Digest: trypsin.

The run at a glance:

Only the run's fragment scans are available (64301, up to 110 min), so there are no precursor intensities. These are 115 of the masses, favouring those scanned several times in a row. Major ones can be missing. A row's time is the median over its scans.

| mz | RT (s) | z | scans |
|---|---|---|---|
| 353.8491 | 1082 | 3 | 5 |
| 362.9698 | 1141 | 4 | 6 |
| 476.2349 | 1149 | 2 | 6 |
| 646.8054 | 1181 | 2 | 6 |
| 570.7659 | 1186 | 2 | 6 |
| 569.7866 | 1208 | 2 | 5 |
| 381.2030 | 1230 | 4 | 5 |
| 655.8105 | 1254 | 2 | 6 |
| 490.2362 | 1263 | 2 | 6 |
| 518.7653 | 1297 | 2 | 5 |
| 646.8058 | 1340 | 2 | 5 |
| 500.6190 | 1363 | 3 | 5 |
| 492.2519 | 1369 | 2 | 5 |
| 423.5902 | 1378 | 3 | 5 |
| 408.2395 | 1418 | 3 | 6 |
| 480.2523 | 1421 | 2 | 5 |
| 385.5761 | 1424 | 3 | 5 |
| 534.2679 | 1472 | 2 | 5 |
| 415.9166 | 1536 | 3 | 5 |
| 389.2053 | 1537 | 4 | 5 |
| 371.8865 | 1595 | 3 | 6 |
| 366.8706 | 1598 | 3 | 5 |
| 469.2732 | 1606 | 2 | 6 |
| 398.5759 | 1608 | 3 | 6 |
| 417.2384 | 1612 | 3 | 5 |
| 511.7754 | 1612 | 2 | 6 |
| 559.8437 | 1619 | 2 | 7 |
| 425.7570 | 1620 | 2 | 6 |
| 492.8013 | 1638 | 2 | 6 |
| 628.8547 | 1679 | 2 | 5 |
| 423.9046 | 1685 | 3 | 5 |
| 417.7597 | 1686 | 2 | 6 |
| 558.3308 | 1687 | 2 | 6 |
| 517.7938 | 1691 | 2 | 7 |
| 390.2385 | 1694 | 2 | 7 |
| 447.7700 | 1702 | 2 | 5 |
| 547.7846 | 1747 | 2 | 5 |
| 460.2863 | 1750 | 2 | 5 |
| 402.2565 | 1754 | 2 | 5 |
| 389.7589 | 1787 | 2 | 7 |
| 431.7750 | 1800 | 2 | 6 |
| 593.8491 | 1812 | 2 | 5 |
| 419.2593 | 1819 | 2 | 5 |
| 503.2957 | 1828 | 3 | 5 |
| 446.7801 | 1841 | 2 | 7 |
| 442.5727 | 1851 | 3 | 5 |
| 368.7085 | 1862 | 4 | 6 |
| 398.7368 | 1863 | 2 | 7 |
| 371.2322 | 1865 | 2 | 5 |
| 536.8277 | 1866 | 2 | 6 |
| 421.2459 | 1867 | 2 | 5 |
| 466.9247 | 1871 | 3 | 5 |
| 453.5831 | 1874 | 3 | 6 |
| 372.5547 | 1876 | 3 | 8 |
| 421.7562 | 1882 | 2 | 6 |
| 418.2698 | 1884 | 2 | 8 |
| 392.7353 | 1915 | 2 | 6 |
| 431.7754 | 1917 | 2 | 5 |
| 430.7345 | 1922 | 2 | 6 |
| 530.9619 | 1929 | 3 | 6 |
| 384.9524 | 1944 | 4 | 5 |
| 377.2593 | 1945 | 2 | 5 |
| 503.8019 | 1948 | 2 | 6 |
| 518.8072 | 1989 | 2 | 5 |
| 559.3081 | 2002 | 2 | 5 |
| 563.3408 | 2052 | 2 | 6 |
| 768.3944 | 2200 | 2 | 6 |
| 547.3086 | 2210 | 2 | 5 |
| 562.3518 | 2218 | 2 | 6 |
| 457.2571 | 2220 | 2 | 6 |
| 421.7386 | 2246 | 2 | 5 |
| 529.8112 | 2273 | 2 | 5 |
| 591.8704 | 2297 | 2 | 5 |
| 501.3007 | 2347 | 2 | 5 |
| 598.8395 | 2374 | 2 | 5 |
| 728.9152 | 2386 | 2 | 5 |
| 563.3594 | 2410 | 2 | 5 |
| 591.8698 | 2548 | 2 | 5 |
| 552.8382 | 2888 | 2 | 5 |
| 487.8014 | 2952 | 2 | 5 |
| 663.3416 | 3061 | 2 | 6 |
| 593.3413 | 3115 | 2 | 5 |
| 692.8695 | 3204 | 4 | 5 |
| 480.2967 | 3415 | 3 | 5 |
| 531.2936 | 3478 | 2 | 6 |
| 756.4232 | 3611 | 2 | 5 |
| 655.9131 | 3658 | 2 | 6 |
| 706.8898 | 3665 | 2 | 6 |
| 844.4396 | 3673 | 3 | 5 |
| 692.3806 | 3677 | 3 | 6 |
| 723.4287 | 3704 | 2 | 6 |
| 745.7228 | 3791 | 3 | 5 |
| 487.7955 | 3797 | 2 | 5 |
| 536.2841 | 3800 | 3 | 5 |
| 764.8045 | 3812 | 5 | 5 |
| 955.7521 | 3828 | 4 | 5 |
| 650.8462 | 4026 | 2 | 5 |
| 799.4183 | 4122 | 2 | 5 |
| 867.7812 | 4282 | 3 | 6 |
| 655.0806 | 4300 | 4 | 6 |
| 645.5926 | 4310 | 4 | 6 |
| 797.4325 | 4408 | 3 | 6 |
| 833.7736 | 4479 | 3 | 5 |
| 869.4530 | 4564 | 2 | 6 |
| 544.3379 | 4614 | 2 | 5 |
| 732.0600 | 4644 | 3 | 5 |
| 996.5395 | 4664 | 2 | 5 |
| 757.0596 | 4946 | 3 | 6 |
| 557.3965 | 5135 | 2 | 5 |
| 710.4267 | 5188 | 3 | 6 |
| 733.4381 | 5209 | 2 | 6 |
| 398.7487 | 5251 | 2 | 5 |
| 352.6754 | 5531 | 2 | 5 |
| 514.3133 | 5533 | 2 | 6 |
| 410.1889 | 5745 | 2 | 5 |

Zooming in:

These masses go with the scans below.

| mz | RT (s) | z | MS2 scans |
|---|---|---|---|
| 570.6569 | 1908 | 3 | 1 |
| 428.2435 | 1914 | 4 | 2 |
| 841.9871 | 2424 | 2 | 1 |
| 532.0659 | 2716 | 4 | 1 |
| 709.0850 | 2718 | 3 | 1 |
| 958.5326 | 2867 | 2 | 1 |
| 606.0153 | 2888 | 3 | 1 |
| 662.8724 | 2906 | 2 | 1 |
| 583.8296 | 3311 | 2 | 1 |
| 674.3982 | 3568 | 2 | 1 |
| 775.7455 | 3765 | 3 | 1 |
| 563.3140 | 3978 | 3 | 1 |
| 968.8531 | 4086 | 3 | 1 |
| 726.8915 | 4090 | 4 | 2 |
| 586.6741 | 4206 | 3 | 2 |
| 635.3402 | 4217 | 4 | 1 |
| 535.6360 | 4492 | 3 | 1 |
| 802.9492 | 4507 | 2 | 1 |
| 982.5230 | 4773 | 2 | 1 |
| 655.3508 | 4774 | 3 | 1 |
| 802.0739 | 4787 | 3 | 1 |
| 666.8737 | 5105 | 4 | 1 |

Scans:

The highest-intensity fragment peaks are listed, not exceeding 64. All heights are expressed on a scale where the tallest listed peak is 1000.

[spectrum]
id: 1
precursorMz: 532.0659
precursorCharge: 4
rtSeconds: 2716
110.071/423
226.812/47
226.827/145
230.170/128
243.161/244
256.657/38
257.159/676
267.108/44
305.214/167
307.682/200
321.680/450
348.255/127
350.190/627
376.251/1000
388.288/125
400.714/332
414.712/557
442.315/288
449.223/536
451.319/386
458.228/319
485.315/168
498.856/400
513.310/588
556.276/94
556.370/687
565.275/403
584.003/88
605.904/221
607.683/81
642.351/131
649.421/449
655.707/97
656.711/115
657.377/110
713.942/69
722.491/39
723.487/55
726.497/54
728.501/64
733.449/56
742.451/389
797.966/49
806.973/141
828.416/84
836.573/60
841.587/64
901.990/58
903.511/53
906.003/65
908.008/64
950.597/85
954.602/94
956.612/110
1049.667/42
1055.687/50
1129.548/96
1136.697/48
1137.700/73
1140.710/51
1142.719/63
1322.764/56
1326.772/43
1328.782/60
Proposed peptide: [+304.2071]-AHEGESVDIK[+304.2071]K[+304.2071]
ID confidence: 99%
Annotation:
110.071 → imm H
257.159 → b(2)^2+
267.108 → internal HE
305.214 → intact tag
321.680 → b(3)^2+
348.255 → a(1)
350.190 → b(4)^2+
376.251 → b(1)
414.712 → b(5)^2+
442.315 → y(2)^2+
449.223 → b(6)-H2O^2+
451.319 → y(1)
458.228 → b(6)^2+
485.315 → a(2)
498.856 → y(3)^2+
513.310 → b(2)
556.276 → b(8)-H2O^2+
556.370 → y(4)^2+
565.275 → b(8)^2+
584.003 → y(10)^3+
605.904 → y(5)^2+
642.351 → b(3)
649.421 → y(6)^2+
713.942 → y(7)^2+
733.449 → y(8)-H2O^2+
742.451 → y(8)^2+
797.966 → y(9)-H2O^2+
806.973 → y(9)^2+
828.416 → b(5)
1129.548 → b(8)

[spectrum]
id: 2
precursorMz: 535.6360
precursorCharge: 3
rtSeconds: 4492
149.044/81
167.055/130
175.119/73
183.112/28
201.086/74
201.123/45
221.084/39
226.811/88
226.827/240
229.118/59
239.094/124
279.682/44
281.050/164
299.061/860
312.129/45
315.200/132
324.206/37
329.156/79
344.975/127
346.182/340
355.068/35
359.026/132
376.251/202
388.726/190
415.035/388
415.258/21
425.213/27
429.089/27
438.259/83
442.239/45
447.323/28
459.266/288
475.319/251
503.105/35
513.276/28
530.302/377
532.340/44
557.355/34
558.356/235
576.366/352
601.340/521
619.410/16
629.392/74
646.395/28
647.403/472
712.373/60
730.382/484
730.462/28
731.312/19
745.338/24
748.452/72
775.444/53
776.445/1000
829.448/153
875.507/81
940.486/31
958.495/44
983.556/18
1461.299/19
Proposed peptide: [+304.2071]-AVTAEVEAALGNR
ID confidence: 99%
Annotation:
175.119 → y(1)
183.112 → internal VT-H2O
201.086 → internal AE
201.123 → internal VT
229.118 → internal EV
329.156 → y(3)-NH3
346.182 → y(3)
376.251 → b(1)
442.239 → y(4)-NH3
447.323 → a(2)
459.266 → y(4)
475.319 → b(2)
513.276 → y(5)-NH3
530.302 → y(5)
558.356 → b(3)-H2O
576.366 → b(3)
601.340 → y(6)
619.410 → a(4)
629.392 → b(4)-H2O
647.403 → b(4)
712.373 → y(7)-H2O
730.382 → y(7)
748.452 → a(5)
776.445 → b(5)
829.448 → y(8)
875.507 → b(6)
940.486 → y(9)-H2O
958.495 → y(9)

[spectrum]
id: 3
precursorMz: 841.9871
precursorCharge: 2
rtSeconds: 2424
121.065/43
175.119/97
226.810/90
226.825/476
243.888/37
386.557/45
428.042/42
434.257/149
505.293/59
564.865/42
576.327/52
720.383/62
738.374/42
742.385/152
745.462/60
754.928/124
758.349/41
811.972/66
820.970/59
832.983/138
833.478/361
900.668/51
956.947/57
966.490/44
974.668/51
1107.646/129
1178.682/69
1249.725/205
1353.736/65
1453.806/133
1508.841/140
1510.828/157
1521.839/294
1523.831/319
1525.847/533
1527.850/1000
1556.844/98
Proposed peptide: [+304.2071]-EAAGSALK[+304.2071]GDR
ID confidence: 99%
Annotation:
175.119 → y(1)
434.257 → b(1)
505.293 → b(2)
576.327 → b(3)
720.383 → b(5)
754.928 → b(10)^2+
832.983 → parent-H2O^2+
833.478 → parent-NH3^2+
1107.646 → y(8)
1178.682 → y(9)
1249.725 → y(10)
1508.841 → b(10)

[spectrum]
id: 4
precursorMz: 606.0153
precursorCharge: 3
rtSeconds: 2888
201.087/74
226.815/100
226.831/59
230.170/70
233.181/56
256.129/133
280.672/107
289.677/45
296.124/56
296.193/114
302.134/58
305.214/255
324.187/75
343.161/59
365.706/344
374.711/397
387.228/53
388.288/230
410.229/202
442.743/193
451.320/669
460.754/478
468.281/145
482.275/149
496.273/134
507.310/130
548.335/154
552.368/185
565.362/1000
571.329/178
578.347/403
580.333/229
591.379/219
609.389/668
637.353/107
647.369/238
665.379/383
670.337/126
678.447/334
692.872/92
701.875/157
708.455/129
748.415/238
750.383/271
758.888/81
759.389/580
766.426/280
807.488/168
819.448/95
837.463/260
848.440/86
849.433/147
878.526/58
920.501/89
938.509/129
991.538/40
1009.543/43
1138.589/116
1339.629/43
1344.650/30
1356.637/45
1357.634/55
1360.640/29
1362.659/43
Proposed peptide: [+304.2071]-TTASTATAEINK[+304.2071]
ID confidence: 99%
Annotation:
201.087 → internal AE
302.134 → internal TAE
305.214 → intact tag
451.320 → y(1)
507.310 → b(2)
548.335 → y(2)-NH3
565.362 → y(2)
578.347 → b(3)
647.369 → b(4)-H2O
665.379 → b(4)
678.447 → y(3)
748.415 → b(5)-H2O
766.426 → b(5)
807.488 → y(4)
819.448 → b(6)-H2O
837.463 → b(6)
878.526 → y(5)
920.501 → b(7)-H2O
938.509 → b(7)
991.538 → b(8)-H2O
1009.543 → b(8)
1138.589 → b(9)

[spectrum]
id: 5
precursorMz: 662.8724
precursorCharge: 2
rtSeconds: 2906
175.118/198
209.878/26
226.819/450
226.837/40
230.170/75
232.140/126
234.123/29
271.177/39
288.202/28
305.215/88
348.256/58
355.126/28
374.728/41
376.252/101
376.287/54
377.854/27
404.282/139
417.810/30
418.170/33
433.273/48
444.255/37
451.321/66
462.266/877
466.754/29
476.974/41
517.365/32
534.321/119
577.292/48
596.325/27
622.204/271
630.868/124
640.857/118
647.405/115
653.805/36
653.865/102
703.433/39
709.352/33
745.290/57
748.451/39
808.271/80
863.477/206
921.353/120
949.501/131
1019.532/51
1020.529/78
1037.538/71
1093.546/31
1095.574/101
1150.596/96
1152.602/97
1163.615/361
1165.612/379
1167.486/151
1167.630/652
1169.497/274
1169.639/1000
Proposed peptide: [+304.2071]-AGTLTDSSLR
ID confidence: 99%
Annotation:
175.118 → y(1)
271.177 → y(2)-NH3
288.202 → y(2)
305.215 → intact tag
348.256 → a(1)
376.252 → b(1)
433.273 → b(2)
444.255 → y(4)-H2O
462.266 → y(4)
534.321 → b(3)
577.292 → y(5)
647.405 → b(4)
653.865 → parent-H2O^2+
748.451 → b(5)
863.477 → b(6)
949.501 → y(9)
1019.532 → b(8)-H2O
1037.538 → b(8)

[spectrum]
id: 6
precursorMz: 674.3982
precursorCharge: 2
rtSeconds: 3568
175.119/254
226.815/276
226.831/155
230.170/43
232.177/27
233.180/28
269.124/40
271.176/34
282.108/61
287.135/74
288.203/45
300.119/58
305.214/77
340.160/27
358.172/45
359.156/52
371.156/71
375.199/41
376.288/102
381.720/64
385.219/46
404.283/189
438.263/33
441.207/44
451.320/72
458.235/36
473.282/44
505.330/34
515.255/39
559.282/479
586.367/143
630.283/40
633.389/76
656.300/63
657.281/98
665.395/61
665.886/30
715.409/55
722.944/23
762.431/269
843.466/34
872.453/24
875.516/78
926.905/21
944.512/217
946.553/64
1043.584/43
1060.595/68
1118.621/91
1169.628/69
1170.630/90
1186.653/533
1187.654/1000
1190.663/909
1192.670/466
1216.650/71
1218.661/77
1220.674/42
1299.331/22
Proposed peptide: [+304.2071]-VTQEIANIR
ID confidence: 99%
Annotation:
175.119 → y(1)
271.176 → y(2)-NH3
288.203 → y(2)
305.214 → intact tag
359.156 → internal TQE
376.288 → a(1)
385.219 → y(3)-NH3
404.283 → b(1)
473.282 → y(4)
505.330 → b(2)
586.367 → y(5)
633.389 → b(3)
665.395 → parent-H2O^2+
665.886 → parent-NH3^2+
715.409 → y(6)
762.431 → b(4)
843.466 → y(7)
875.516 → b(5)
944.512 → y(8)
946.553 → b(6)
1060.595 → b(7)

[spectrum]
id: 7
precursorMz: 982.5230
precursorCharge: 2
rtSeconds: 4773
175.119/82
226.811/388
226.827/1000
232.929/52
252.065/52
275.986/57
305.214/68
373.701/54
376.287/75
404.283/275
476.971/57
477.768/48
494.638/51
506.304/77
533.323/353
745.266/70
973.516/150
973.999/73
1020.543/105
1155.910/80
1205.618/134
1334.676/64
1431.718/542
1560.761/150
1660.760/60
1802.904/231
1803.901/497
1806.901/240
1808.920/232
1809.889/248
Proposed peptide: [+304.2071]-VEPEGQNGLTELFAR
ID confidence: 99%
Annotation:
175.119 → y(1)
305.214 → intact tag
376.287 → a(1)
404.283 → b(1)
506.304 → y(4)
533.323 → b(2)
973.516 → parent-H2O^2+
973.999 → parent-NH3^2+
1020.543 → y(9)
1205.618 → y(11)
1334.676 → y(12)
1431.718 → y(13)
1560.761 → y(14)

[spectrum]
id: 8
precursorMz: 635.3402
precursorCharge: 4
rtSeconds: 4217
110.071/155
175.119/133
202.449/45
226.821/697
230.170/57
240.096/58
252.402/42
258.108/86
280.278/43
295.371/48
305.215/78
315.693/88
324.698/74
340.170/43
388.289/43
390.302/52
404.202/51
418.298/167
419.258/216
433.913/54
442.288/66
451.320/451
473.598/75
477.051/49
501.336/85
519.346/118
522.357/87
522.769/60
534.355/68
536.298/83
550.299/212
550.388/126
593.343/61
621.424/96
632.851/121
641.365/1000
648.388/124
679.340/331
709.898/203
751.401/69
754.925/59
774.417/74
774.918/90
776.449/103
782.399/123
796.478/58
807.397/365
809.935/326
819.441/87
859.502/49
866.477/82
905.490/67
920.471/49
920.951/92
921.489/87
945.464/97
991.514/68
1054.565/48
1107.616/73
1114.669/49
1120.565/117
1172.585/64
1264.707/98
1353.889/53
Proposed peptide: [+304.2071]-NMEQIAEHPLEENLAALRR
ID confidence: 99%
Annotation:
110.071 → imm H
175.119 → y(1)
240.096 → internal EQ-H2O
258.108 → internal EQ
305.215 → intact tag
419.258 → b(1)
473.598 → y(12)^3+
536.298 → y(9)^2+
550.299 → b(2)
632.851 → y(11)-NH3^2+
641.365 → y(11)^2+
679.340 → b(3)
709.898 → y(12)^2+
774.417 → y(13)^2+
774.918 → y(13)^2+ isotope
796.478 → y(7)-NH3
807.397 → b(4)
809.935 → y(14)^2+
866.477 → y(15)^2+
920.471 → b(5)
921.489 → y(16)-H2O^2+
991.514 → b(6)
1054.565 → y(9)-NH3
1120.565 → b(7)
1264.707 → y(11)-NH3

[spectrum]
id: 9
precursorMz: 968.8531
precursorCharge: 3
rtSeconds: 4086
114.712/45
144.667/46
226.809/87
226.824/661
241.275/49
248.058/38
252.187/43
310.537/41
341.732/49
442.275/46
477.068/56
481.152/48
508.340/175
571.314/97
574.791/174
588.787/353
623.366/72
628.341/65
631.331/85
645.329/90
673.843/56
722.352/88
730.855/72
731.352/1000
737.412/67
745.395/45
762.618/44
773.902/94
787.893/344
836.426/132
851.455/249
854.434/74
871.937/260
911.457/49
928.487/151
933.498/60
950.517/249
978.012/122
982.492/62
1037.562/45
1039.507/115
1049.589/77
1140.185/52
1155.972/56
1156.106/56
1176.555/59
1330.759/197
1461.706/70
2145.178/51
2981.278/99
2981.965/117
Proposed peptide: [+304.2071]-HEGPEGAGHLGDLPALVVNNDGK[+304.2071]
ID confidence: 99%
Annotation:
442.275 → b(1)
508.340 → y(2)
571.314 → b(2)
588.787 → b(9)^2+
623.366 → y(3)
628.341 → b(3)
645.329 → b(10)^2+
673.843 → b(11)^2+
722.352 → b(12)-H2O^2+
731.352 → b(12)^2+
737.412 → y(4)
787.893 → b(13)^2+
836.426 → b(14)^2+
851.455 → y(5)
854.434 → b(5)
871.937 → b(15)^2+
911.457 → b(6)
928.487 → b(16)^2+
933.498 → y(6)-NH3
950.517 → y(6)
978.012 → b(17)^2+
982.492 → b(7)
1039.507 → b(8)
1049.589 → y(7)
1176.555 → b(9)
1330.759 → y(10)
1461.706 → b(12)

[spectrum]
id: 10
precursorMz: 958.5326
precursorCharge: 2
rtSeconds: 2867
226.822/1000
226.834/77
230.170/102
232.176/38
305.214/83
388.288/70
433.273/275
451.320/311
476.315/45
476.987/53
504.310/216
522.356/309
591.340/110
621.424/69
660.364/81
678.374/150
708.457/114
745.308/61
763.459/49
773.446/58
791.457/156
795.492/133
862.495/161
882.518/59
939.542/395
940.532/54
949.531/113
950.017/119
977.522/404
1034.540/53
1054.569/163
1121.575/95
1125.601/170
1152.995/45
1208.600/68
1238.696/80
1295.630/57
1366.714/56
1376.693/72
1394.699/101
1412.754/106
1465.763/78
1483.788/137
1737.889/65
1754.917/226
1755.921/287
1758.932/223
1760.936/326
Proposed peptide: [+304.2071]-QASSLADGSSSVAK[+304.2071]
ID confidence: 99%
Annotation:
305.214 → intact tag
433.273 → b(1)
451.320 → y(1)
476.315 → a(2)
504.310 → b(2)
522.356 → y(2)
591.340 → b(3)
621.424 → y(3)
660.364 → b(4)-H2O
678.374 → b(4)
708.457 → y(4)
763.459 → a(5)
773.446 → b(5)-H2O
791.457 → b(5)
795.492 → y(5)
862.495 → b(6)
882.518 → y(6)
939.542 → y(7)
949.531 → parent-H2O^2+
950.017 → parent-NH3^2+
977.522 → b(7)
1034.540 → b(8)
1054.569 → y(8)
1121.575 → b(9)
1125.601 → y(9)
1208.600 → b(10)
1238.696 → y(10)
1295.630 → b(11)
1366.714 → a(12)
1376.693 → b(12)-H2O
1394.699 → b(12)
1412.754 → y(12)
1483.788 → y(13)

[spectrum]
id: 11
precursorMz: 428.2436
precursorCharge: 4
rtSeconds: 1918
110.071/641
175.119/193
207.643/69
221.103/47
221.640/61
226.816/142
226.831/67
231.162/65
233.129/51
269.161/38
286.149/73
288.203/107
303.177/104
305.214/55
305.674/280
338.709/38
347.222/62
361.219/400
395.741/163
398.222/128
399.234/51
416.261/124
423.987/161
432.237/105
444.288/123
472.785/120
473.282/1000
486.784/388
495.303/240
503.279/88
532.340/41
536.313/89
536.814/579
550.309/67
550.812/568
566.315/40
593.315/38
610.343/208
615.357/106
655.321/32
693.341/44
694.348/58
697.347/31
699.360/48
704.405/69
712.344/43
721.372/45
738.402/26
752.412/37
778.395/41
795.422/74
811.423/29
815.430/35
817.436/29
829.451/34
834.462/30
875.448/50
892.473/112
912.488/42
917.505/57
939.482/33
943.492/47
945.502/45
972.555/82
Proposed peptide: [+304.2071]-RPYPPGQHGLQR
ID confidence: 99%
Annotation:
110.071 → imm H
175.119 → y(1)
231.162 → b(1)^2+
286.149 → y(2)-NH3
303.177 → y(2)
305.214 → intact tag
305.674 → y(5)^2+
361.219 → b(3)^2+
399.234 → y(3)-NH3
416.261 → y(3)
423.987 → parent-NH3^4+
432.237 → b(9)^3+
473.282 → y(4)
486.784 → b(6)^2+
550.812 → b(7)^2+
593.315 → y(5)-NH3
610.343 → y(5)
721.372 → y(6)-NH3
738.402 → y(6)
778.395 → y(7)-NH3
795.422 → y(7)
875.448 → y(8)-NH3
892.473 → y(8)
972.555 → b(6)

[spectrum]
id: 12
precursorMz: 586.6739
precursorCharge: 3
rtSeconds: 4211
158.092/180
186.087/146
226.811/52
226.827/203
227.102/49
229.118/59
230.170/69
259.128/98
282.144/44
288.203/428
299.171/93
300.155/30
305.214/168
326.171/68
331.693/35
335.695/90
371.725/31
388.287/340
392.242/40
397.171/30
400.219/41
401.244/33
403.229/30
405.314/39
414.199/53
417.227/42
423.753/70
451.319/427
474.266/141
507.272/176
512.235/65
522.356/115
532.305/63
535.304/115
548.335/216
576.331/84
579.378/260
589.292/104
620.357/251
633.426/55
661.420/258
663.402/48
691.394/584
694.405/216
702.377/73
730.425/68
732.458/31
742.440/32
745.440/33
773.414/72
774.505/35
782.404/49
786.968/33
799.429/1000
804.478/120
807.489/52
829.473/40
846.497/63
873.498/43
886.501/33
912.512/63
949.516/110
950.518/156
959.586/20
Proposed peptide: NALDK[+304.2071]IPLDADLR
ID confidence: 99%
Annotation:
158.092 → a(2)
186.087 → b(2)
282.144 → b(3)-NH3
288.203 → y(2)
299.171 → b(3)
300.155 → internal ALD
305.214 → intact tag
326.171 → internal PLD
397.171 → b(4)-NH3
400.219 → y(7)^2+
403.229 → y(3)
414.199 → b(4)
423.753 → b(5)^2+
474.266 → y(4)
512.235 → internal PLDAD
589.292 → y(5)
661.420 → internal LDK[+304.2071]
702.377 → y(6)
730.425 → y(10)^2+
732.458 → internal ALDK[+304.2071]
774.505 → internal LDK[+304.2071]I
782.404 → y(7)-NH3
786.968 → y(11)^2+
799.429 → y(7)
829.473 → b(5)-NH3
846.497 → b(5)
912.512 → y(8)
959.586 → b(6)

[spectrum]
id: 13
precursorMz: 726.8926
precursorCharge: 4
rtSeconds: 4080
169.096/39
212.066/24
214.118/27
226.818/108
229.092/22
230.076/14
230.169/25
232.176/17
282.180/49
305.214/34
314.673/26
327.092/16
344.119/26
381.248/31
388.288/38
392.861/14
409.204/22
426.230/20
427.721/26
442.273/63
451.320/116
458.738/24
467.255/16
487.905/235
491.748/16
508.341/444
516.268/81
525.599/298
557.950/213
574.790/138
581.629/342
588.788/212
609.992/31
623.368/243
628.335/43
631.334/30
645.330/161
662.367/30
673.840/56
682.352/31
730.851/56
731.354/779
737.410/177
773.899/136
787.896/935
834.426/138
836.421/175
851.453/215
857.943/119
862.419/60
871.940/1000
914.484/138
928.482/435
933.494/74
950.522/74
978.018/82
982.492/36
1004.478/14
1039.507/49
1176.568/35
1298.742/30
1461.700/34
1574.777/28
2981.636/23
Same neutral mass as scan 9, at another charge and at about the same time. The peaks in common include scan 9's b(15)^2+, b(16)^2+, b(17)^2+, y(2), y(3), y(4), y(5) and y(6).
Proposed peptide: [+304.2071]-HEGPEGAGHLGDLPALVVNNDGK[+304.2071]
ID confidence: 99%
Annotation:
169.096 → internal PA
214.118 → internal VN
229.092 → internal NN
230.076 → internal ND
282.180 → internal LPA
305.214 → intact tag
314.673 → b(3)^2+
344.119 → internal NND
381.248 → internal PALV
392.861 → b(9)^3+
426.230 → y(5)^2+
427.721 → b(5)^2+
442.273 → b(1)
451.320 → y(1)
467.255 → y(6)-NH3^2+
487.905 → b(12)^3+
491.748 → b(7)^2+
508.341 → y(2)
525.599 → b(13)^3+
557.950 → b(14)^3+
581.629 → b(15)^3+
588.788 → b(9)^2+
623.368 → y(3)
628.335 → b(3)
645.330 → b(10)^2+
673.840 → b(11)^2+
731.354 → b(12)^2+
737.410 → y(4)
787.896 → b(13)^2+
834.426 → y(5)-NH3
836.421 → b(14)^2+
851.453 → y(5)
871.940 → b(15)^2+
928.482 → b(16)^2+
933.494 → y(6)-NH3
950.522 → y(6)
978.018 → b(17)^2+
982.492 → b(7)
1039.507 → b(8)
1176.568 → b(9)
1461.700 → b(12)
1574.777 → b(13)

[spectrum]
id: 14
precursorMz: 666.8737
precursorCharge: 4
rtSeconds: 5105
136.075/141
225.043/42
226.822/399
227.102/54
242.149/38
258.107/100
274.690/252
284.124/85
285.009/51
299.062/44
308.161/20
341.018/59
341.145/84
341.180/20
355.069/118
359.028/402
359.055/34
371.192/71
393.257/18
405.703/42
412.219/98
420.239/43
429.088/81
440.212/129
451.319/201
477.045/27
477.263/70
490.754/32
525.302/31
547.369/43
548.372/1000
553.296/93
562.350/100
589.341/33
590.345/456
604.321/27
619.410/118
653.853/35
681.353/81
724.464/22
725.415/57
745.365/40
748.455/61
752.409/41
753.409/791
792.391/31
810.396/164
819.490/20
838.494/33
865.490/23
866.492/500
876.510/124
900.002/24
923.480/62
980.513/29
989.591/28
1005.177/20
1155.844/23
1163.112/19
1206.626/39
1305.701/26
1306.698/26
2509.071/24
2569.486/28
Proposed peptide: [+304.2071]-DGIYLPEGGVIQEIGAEAPK[+304.2071]
ID confidence: 99%
Annotation:
136.075 → imm Y
227.102 → internal PE
242.149 → internal IQ
258.107 → internal QE
274.690 → y(2)^2+
284.124 → internal PEG
341.145 → internal PEGG
371.192 → internal IQE
420.239 → b(1)
440.212 → internal PEGGV
451.319 → y(1)
477.263 → b(2)
548.372 → y(2)
553.296 → internal PEGGVI
562.350 → a(3)
590.345 → b(3)
619.410 → y(3)
725.415 → a(4)
748.455 → y(4)
753.409 → b(4)
819.490 → y(5)
838.494 → a(5)
866.492 → b(5)
876.510 → y(6)
900.002 → y(15)^2+
989.591 → y(7)
1206.626 → b(9)
1305.701 → b(10)
1306.698 → b(10) isotope

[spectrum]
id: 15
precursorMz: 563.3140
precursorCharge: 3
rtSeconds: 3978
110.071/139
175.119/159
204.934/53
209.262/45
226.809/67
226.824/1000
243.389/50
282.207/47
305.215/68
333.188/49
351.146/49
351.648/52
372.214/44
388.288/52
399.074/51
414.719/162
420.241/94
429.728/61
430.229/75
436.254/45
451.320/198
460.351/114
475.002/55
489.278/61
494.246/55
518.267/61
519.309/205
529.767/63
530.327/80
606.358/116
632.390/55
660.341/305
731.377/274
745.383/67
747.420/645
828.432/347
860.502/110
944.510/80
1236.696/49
Proposed peptide: [+304.2071]-DVLDLPAGNGVSAR
ID confidence: 99%
Annotation:
175.119 → y(1)
305.215 → intact tag
333.188 → y(3)
414.719 → y(9)^2+
420.241 → b(1)
489.278 → y(5)
519.309 → b(2)
632.390 → b(3)
660.341 → y(7)
731.377 → y(8)
747.420 → b(4)
828.432 → y(9)
860.502 → b(5)

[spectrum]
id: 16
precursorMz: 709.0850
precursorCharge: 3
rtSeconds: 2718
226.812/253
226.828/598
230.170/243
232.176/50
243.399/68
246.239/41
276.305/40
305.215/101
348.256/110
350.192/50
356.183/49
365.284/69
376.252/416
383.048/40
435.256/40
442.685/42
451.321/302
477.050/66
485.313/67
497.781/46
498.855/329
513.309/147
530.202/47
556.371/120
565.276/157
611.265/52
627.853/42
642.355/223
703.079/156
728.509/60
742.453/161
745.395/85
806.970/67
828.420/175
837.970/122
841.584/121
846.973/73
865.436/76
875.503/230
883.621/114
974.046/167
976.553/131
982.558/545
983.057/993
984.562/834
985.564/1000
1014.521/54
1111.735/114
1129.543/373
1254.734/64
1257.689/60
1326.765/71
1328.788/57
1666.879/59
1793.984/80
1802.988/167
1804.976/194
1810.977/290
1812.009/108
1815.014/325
Same neutral mass as scan 1, at another charge and at about the same time. Shared peaks include that scan's b(5), b(8), b(8)^2+, y(1), y(3)^2+, y(4)^2+, y(8)^2+ and y(9)^2+.
Proposed peptide: [+304.2071]-AHEGESVDIK[+304.2071]K[+304.2071]
ID confidence: 99%
Annotation:
305.215 → intact tag
348.256 → a(1)
350.192 → b(4)^2+
376.252 → b(1)
451.321 → y(1)
485.313 → a(2)
498.855 → y(3)^2+
513.309 → b(2)
556.371 → y(4)^2+
565.276 → b(8)^2+
642.355 → b(3)
703.079 → parent-H2O^3+
742.453 → y(8)^2+
806.970 → y(9)^2+
828.420 → b(5)
837.970 → b(10)^2+
875.503 → y(10)^2+
883.621 → y(2)
1014.521 → b(7)
1111.735 → y(4)
1129.543 → b(8)

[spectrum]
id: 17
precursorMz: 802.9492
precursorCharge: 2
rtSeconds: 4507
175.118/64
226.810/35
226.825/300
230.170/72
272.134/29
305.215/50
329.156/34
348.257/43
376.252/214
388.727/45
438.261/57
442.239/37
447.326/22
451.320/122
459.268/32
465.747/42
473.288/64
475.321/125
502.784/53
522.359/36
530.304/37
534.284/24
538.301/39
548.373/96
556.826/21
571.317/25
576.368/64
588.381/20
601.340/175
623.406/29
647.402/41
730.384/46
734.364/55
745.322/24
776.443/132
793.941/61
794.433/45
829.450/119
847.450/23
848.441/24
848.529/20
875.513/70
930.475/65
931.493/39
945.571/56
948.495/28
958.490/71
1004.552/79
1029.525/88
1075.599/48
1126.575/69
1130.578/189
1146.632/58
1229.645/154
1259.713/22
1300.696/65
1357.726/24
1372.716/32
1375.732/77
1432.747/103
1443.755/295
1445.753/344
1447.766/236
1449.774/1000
The same neutral mass as scan 2, in a different charge state and at about the same time. The peaks in common include scan 2's b(6), y(1), y(4), y(5), y(6), y(7), y(8) and y(9).
Proposed peptide: [+304.2071]-AVTAEVEAALGNR
ID confidence: 99%
Annotation:
175.118 → y(1)
272.134 → y(2)-NH3
305.215 → intact tag
329.156 → y(3)-NH3
348.257 → a(1)
376.252 → b(1)
442.239 → y(4)-NH3
447.326 → a(2)
459.268 → y(4)
475.321 → b(2)
530.304 → y(5)
548.373 → a(3)
576.368 → b(3)
601.340 → y(6)
647.402 → b(4)
730.384 → y(7)
776.443 → b(5)
793.941 → parent-H2O^2+
794.433 → parent-NH3^2+
829.450 → y(8)
875.513 → b(6)
958.490 → y(9)
1004.552 → b(7)
1029.525 → y(10)
1075.599 → b(8)
1130.578 → y(11)
1146.632 → b(9)
1229.645 → y(12)
1259.713 → b(10)

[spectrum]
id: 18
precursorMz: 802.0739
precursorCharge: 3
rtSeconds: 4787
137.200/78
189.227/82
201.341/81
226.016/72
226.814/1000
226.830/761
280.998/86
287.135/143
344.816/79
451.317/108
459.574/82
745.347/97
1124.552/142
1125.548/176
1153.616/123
Proposed peptide: no reliable match

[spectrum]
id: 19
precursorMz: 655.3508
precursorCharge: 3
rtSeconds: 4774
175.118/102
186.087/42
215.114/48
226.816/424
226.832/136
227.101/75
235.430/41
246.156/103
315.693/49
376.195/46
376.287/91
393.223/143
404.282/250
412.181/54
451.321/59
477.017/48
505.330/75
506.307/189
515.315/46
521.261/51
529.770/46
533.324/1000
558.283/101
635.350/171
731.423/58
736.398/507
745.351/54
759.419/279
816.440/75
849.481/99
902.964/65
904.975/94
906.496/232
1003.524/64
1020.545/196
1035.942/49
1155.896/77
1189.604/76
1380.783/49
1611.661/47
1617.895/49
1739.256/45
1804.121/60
Same neutral mass as scan 7, in a different charge state and at about the same time. Shared peaks include scan 7's b(1), b(2), y(1), y(4) and y(9).
Proposed peptide: [+304.2071]-VEPEGQNGLTELFAR
ID confidence: 99%
Annotation:
175.118 → y(1)
186.087 → internal GQ
227.101 → internal EP
246.156 → y(2)
376.195 → y(3)-NH3
376.287 → a(1)
393.223 → y(3)
404.282 → b(1)
412.181 → internal PEGQ
505.330 → a(2)
506.307 → y(4)
515.315 → b(2)-H2O
533.324 → b(2)
635.350 → y(5)
731.423 → a(4)
736.398 → y(6)
759.419 → b(4)
816.440 → b(5)
849.481 → y(7)
906.496 → y(8)
1003.524 → y(9)-NH3
1020.545 → y(9)

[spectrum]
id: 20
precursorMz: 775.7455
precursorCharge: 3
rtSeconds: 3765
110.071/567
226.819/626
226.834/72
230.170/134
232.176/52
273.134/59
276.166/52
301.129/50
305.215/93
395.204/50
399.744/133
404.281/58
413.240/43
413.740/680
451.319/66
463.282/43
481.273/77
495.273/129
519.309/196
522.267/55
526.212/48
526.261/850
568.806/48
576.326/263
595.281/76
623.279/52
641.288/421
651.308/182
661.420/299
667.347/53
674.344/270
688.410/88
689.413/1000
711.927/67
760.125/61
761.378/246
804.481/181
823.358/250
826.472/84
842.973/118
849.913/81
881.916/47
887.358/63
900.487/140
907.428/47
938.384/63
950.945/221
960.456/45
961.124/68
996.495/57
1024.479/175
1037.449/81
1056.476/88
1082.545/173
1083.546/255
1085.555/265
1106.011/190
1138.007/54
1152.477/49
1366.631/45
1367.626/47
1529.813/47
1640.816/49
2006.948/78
Proposed peptide: [+304.2071]-GTLIDGK[+304.2071]EFDN[+0.9840]SYTR
ID confidence: 75%
Annotation:
276.166 → y(2)
305.215 → intact tag
463.282 → b(2)
526.261 → y(4)
623.279 → y(5)-H2O
641.288 → y(5)
711.927 → b(8)^2+
761.378 → y(10)^2+
804.481 → b(5)
842.973 → b(10)^2+
900.487 → b(11)^2+

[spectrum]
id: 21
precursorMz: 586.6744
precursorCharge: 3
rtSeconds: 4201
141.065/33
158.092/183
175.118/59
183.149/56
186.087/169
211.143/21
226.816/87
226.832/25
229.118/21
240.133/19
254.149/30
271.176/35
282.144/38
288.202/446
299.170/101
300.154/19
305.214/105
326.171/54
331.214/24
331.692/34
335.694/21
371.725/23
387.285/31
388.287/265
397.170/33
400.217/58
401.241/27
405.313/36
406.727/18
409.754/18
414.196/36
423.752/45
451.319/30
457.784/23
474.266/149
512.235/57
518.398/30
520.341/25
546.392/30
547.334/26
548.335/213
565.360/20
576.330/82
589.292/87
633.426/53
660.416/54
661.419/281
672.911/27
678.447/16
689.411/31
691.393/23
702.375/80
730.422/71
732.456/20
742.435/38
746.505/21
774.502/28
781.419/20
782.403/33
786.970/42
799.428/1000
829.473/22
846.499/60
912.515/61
The same precursor as scan 12 and at about the same time. Recurring here: that scan's y(4), y(5), y(6), y(7), y(7)^2+, y(8), y(10)^2+ and y(11)^2+.
Proposed peptide: NALDK[+304.2071]IPLDADLR
ID confidence: 99%
Annotation:
158.092 → a(2)
175.118 → y(1)
183.149 → internal IP-CO
186.087 → b(2)
211.143 → internal IP
229.118 → internal LD
271.176 → a(3)
282.144 → b(3)-NH3
288.202 → y(2)
299.170 → b(3)
300.154 → internal ALD
305.214 → intact tag
326.171 → internal PLD
397.170 → b(4)-NH3
400.217 → y(7)^2+
414.196 → b(4)
423.752 → b(5)^2+
474.266 → y(4)
512.235 → internal PLDAD
518.398 → internal K[+304.2071]I-CO
520.341 → internal DK[+304.2071]-CO
546.392 → internal K[+304.2071]I
548.335 → internal DK[+304.2071]
589.292 → y(5)
661.419 → internal LDK[+304.2071]
672.911 → y(9)^2+
702.375 → y(6)
730.422 → y(10)^2+
732.456 → internal ALDK[+304.2071]
774.502 → internal LDK[+304.2071]I
781.419 → y(7)-H2O
782.403 → y(7)-NH3
786.970 → y(11)^2+
799.428 → y(7)
829.473 → b(5)-NH3
846.499 → b(5)
912.515 → y(8)

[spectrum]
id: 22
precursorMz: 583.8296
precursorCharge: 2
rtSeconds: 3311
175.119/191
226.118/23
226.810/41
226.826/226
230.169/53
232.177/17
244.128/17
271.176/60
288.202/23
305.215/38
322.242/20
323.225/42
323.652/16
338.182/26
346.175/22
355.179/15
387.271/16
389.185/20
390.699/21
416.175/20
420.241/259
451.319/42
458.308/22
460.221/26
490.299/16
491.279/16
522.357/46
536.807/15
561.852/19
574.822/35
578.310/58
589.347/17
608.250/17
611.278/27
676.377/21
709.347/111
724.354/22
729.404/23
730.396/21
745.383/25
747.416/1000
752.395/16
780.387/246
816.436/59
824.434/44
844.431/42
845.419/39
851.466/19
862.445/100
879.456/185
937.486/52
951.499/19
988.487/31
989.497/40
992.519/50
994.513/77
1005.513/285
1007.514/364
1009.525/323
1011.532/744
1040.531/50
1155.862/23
Proposed peptide: [+304.2071]-N[+0.9840]ASMAVLR
ID confidence: 99%
Annotation:
175.119 → y(1)
271.176 → y(2)-NH3
288.202 → y(2)
305.215 → intact tag
387.271 → y(3)
389.185 → internal SMAV
420.241 → b(1)
458.308 → y(4)
491.279 → b(2)
574.822 → parent-H2O^2+
578.310 → b(3)
589.347 → y(5)
676.377 → y(6)
709.347 → b(4)
729.404 → y(7)-H2O
730.396 → y(7)-NH3
747.416 → y(7)
752.395 → a(5)
780.387 → b(5)
851.466 → a(6)
879.456 → b(6)

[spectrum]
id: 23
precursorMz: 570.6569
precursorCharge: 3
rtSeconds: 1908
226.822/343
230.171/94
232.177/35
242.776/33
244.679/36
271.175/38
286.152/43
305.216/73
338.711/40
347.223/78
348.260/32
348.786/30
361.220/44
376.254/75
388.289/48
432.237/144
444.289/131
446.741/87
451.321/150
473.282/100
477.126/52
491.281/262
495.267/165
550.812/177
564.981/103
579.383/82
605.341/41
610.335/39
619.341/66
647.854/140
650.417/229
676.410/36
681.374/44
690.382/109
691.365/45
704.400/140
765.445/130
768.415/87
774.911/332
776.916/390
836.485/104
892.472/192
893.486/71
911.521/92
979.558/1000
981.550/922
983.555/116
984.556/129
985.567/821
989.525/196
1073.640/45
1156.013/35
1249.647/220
Same neutral mass as scan 11, at another charge and at about the same time. The peaks in common include that scan's b(3)^2+, b(7)^2+, y(4), y(5) and y(8).
Proposed peptide: [+304.2071]-RPYPPGQHGLQR
ID confidence: 99%
Annotation:
271.175 → b(2)-NH3^2+
286.152 → y(2)-NH3
305.216 → intact tag
361.220 → b(3)^2+
446.741 → y(8)^2+
473.282 → y(4)
495.267 → y(9)^2+
550.812 → b(7)^2+
564.981 → parent-NH3^3+
610.335 → y(5)
619.341 → b(8)^2+
647.854 → b(9)^2+
704.400 → b(10)^2+
768.415 → b(11)^2+
892.472 → y(8)
989.525 → y(9)
1249.647 → y(11)

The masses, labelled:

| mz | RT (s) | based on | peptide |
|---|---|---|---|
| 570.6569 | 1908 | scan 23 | [+304.2071]-RPYPPGQHGLQR |
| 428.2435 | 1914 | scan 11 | [+304.2071]-RPYPPGQHGLQR |
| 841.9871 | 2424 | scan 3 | [+304.2071]-EAAGSALK[+304.2071]GDR |
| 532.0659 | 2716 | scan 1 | [+304.2071]-AHEGESVDIK[+304.2071]K[+304.2071] |
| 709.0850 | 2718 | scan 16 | [+304.2071]-AHEGESVDIK[+304.2071]K[+304.2071] |
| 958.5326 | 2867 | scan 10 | [+304.2071]-QASSLADGSSSVAK[+304.2071] |
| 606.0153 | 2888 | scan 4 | [+304.2071]-TTASTATAEINK[+304.2071] |
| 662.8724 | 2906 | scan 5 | [+304.2071]-AGTLTDSSLR |
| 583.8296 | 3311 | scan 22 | [+304.2071]-N[+0.9840]ASMAVLR |
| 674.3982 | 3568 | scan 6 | [+304.2071]-VTQEIANIR |
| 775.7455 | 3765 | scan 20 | [+304.2071]-GTLIDGK[+304.2071]EFDN[+0.9840]SYTR (uncertain) |
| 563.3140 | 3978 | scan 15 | [+304.2071]-DVLDLPAGNGVSAR |
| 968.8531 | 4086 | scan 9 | [+304.2071]-HEGPEGAGHLGDLPALVVNNDGK[+304.2071] |
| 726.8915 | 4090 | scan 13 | [+304.2071]-HEGPEGAGHLGDLPALVVNNDGK[+304.2071] |
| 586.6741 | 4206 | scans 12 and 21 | NALDK[+304.2071]IPLDADLR |
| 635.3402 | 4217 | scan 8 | [+304.2071]-NMEQIAEHPLEENLAALRR |
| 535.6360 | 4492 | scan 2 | [+304.2071]-AVTAEVEAALGNR |
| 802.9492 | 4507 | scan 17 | [+304.2071]-AVTAEVEAALGNR |
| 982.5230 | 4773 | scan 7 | [+304.2071]-VEPEGQNGLTELFAR |
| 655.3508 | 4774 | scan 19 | [+304.2071]-VEPEGQNGLTELFAR |
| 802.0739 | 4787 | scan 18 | no label |
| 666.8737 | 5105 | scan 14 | [+304.2071]-DGIYLPEGGVIQEIGAEAPK[+304.2071] |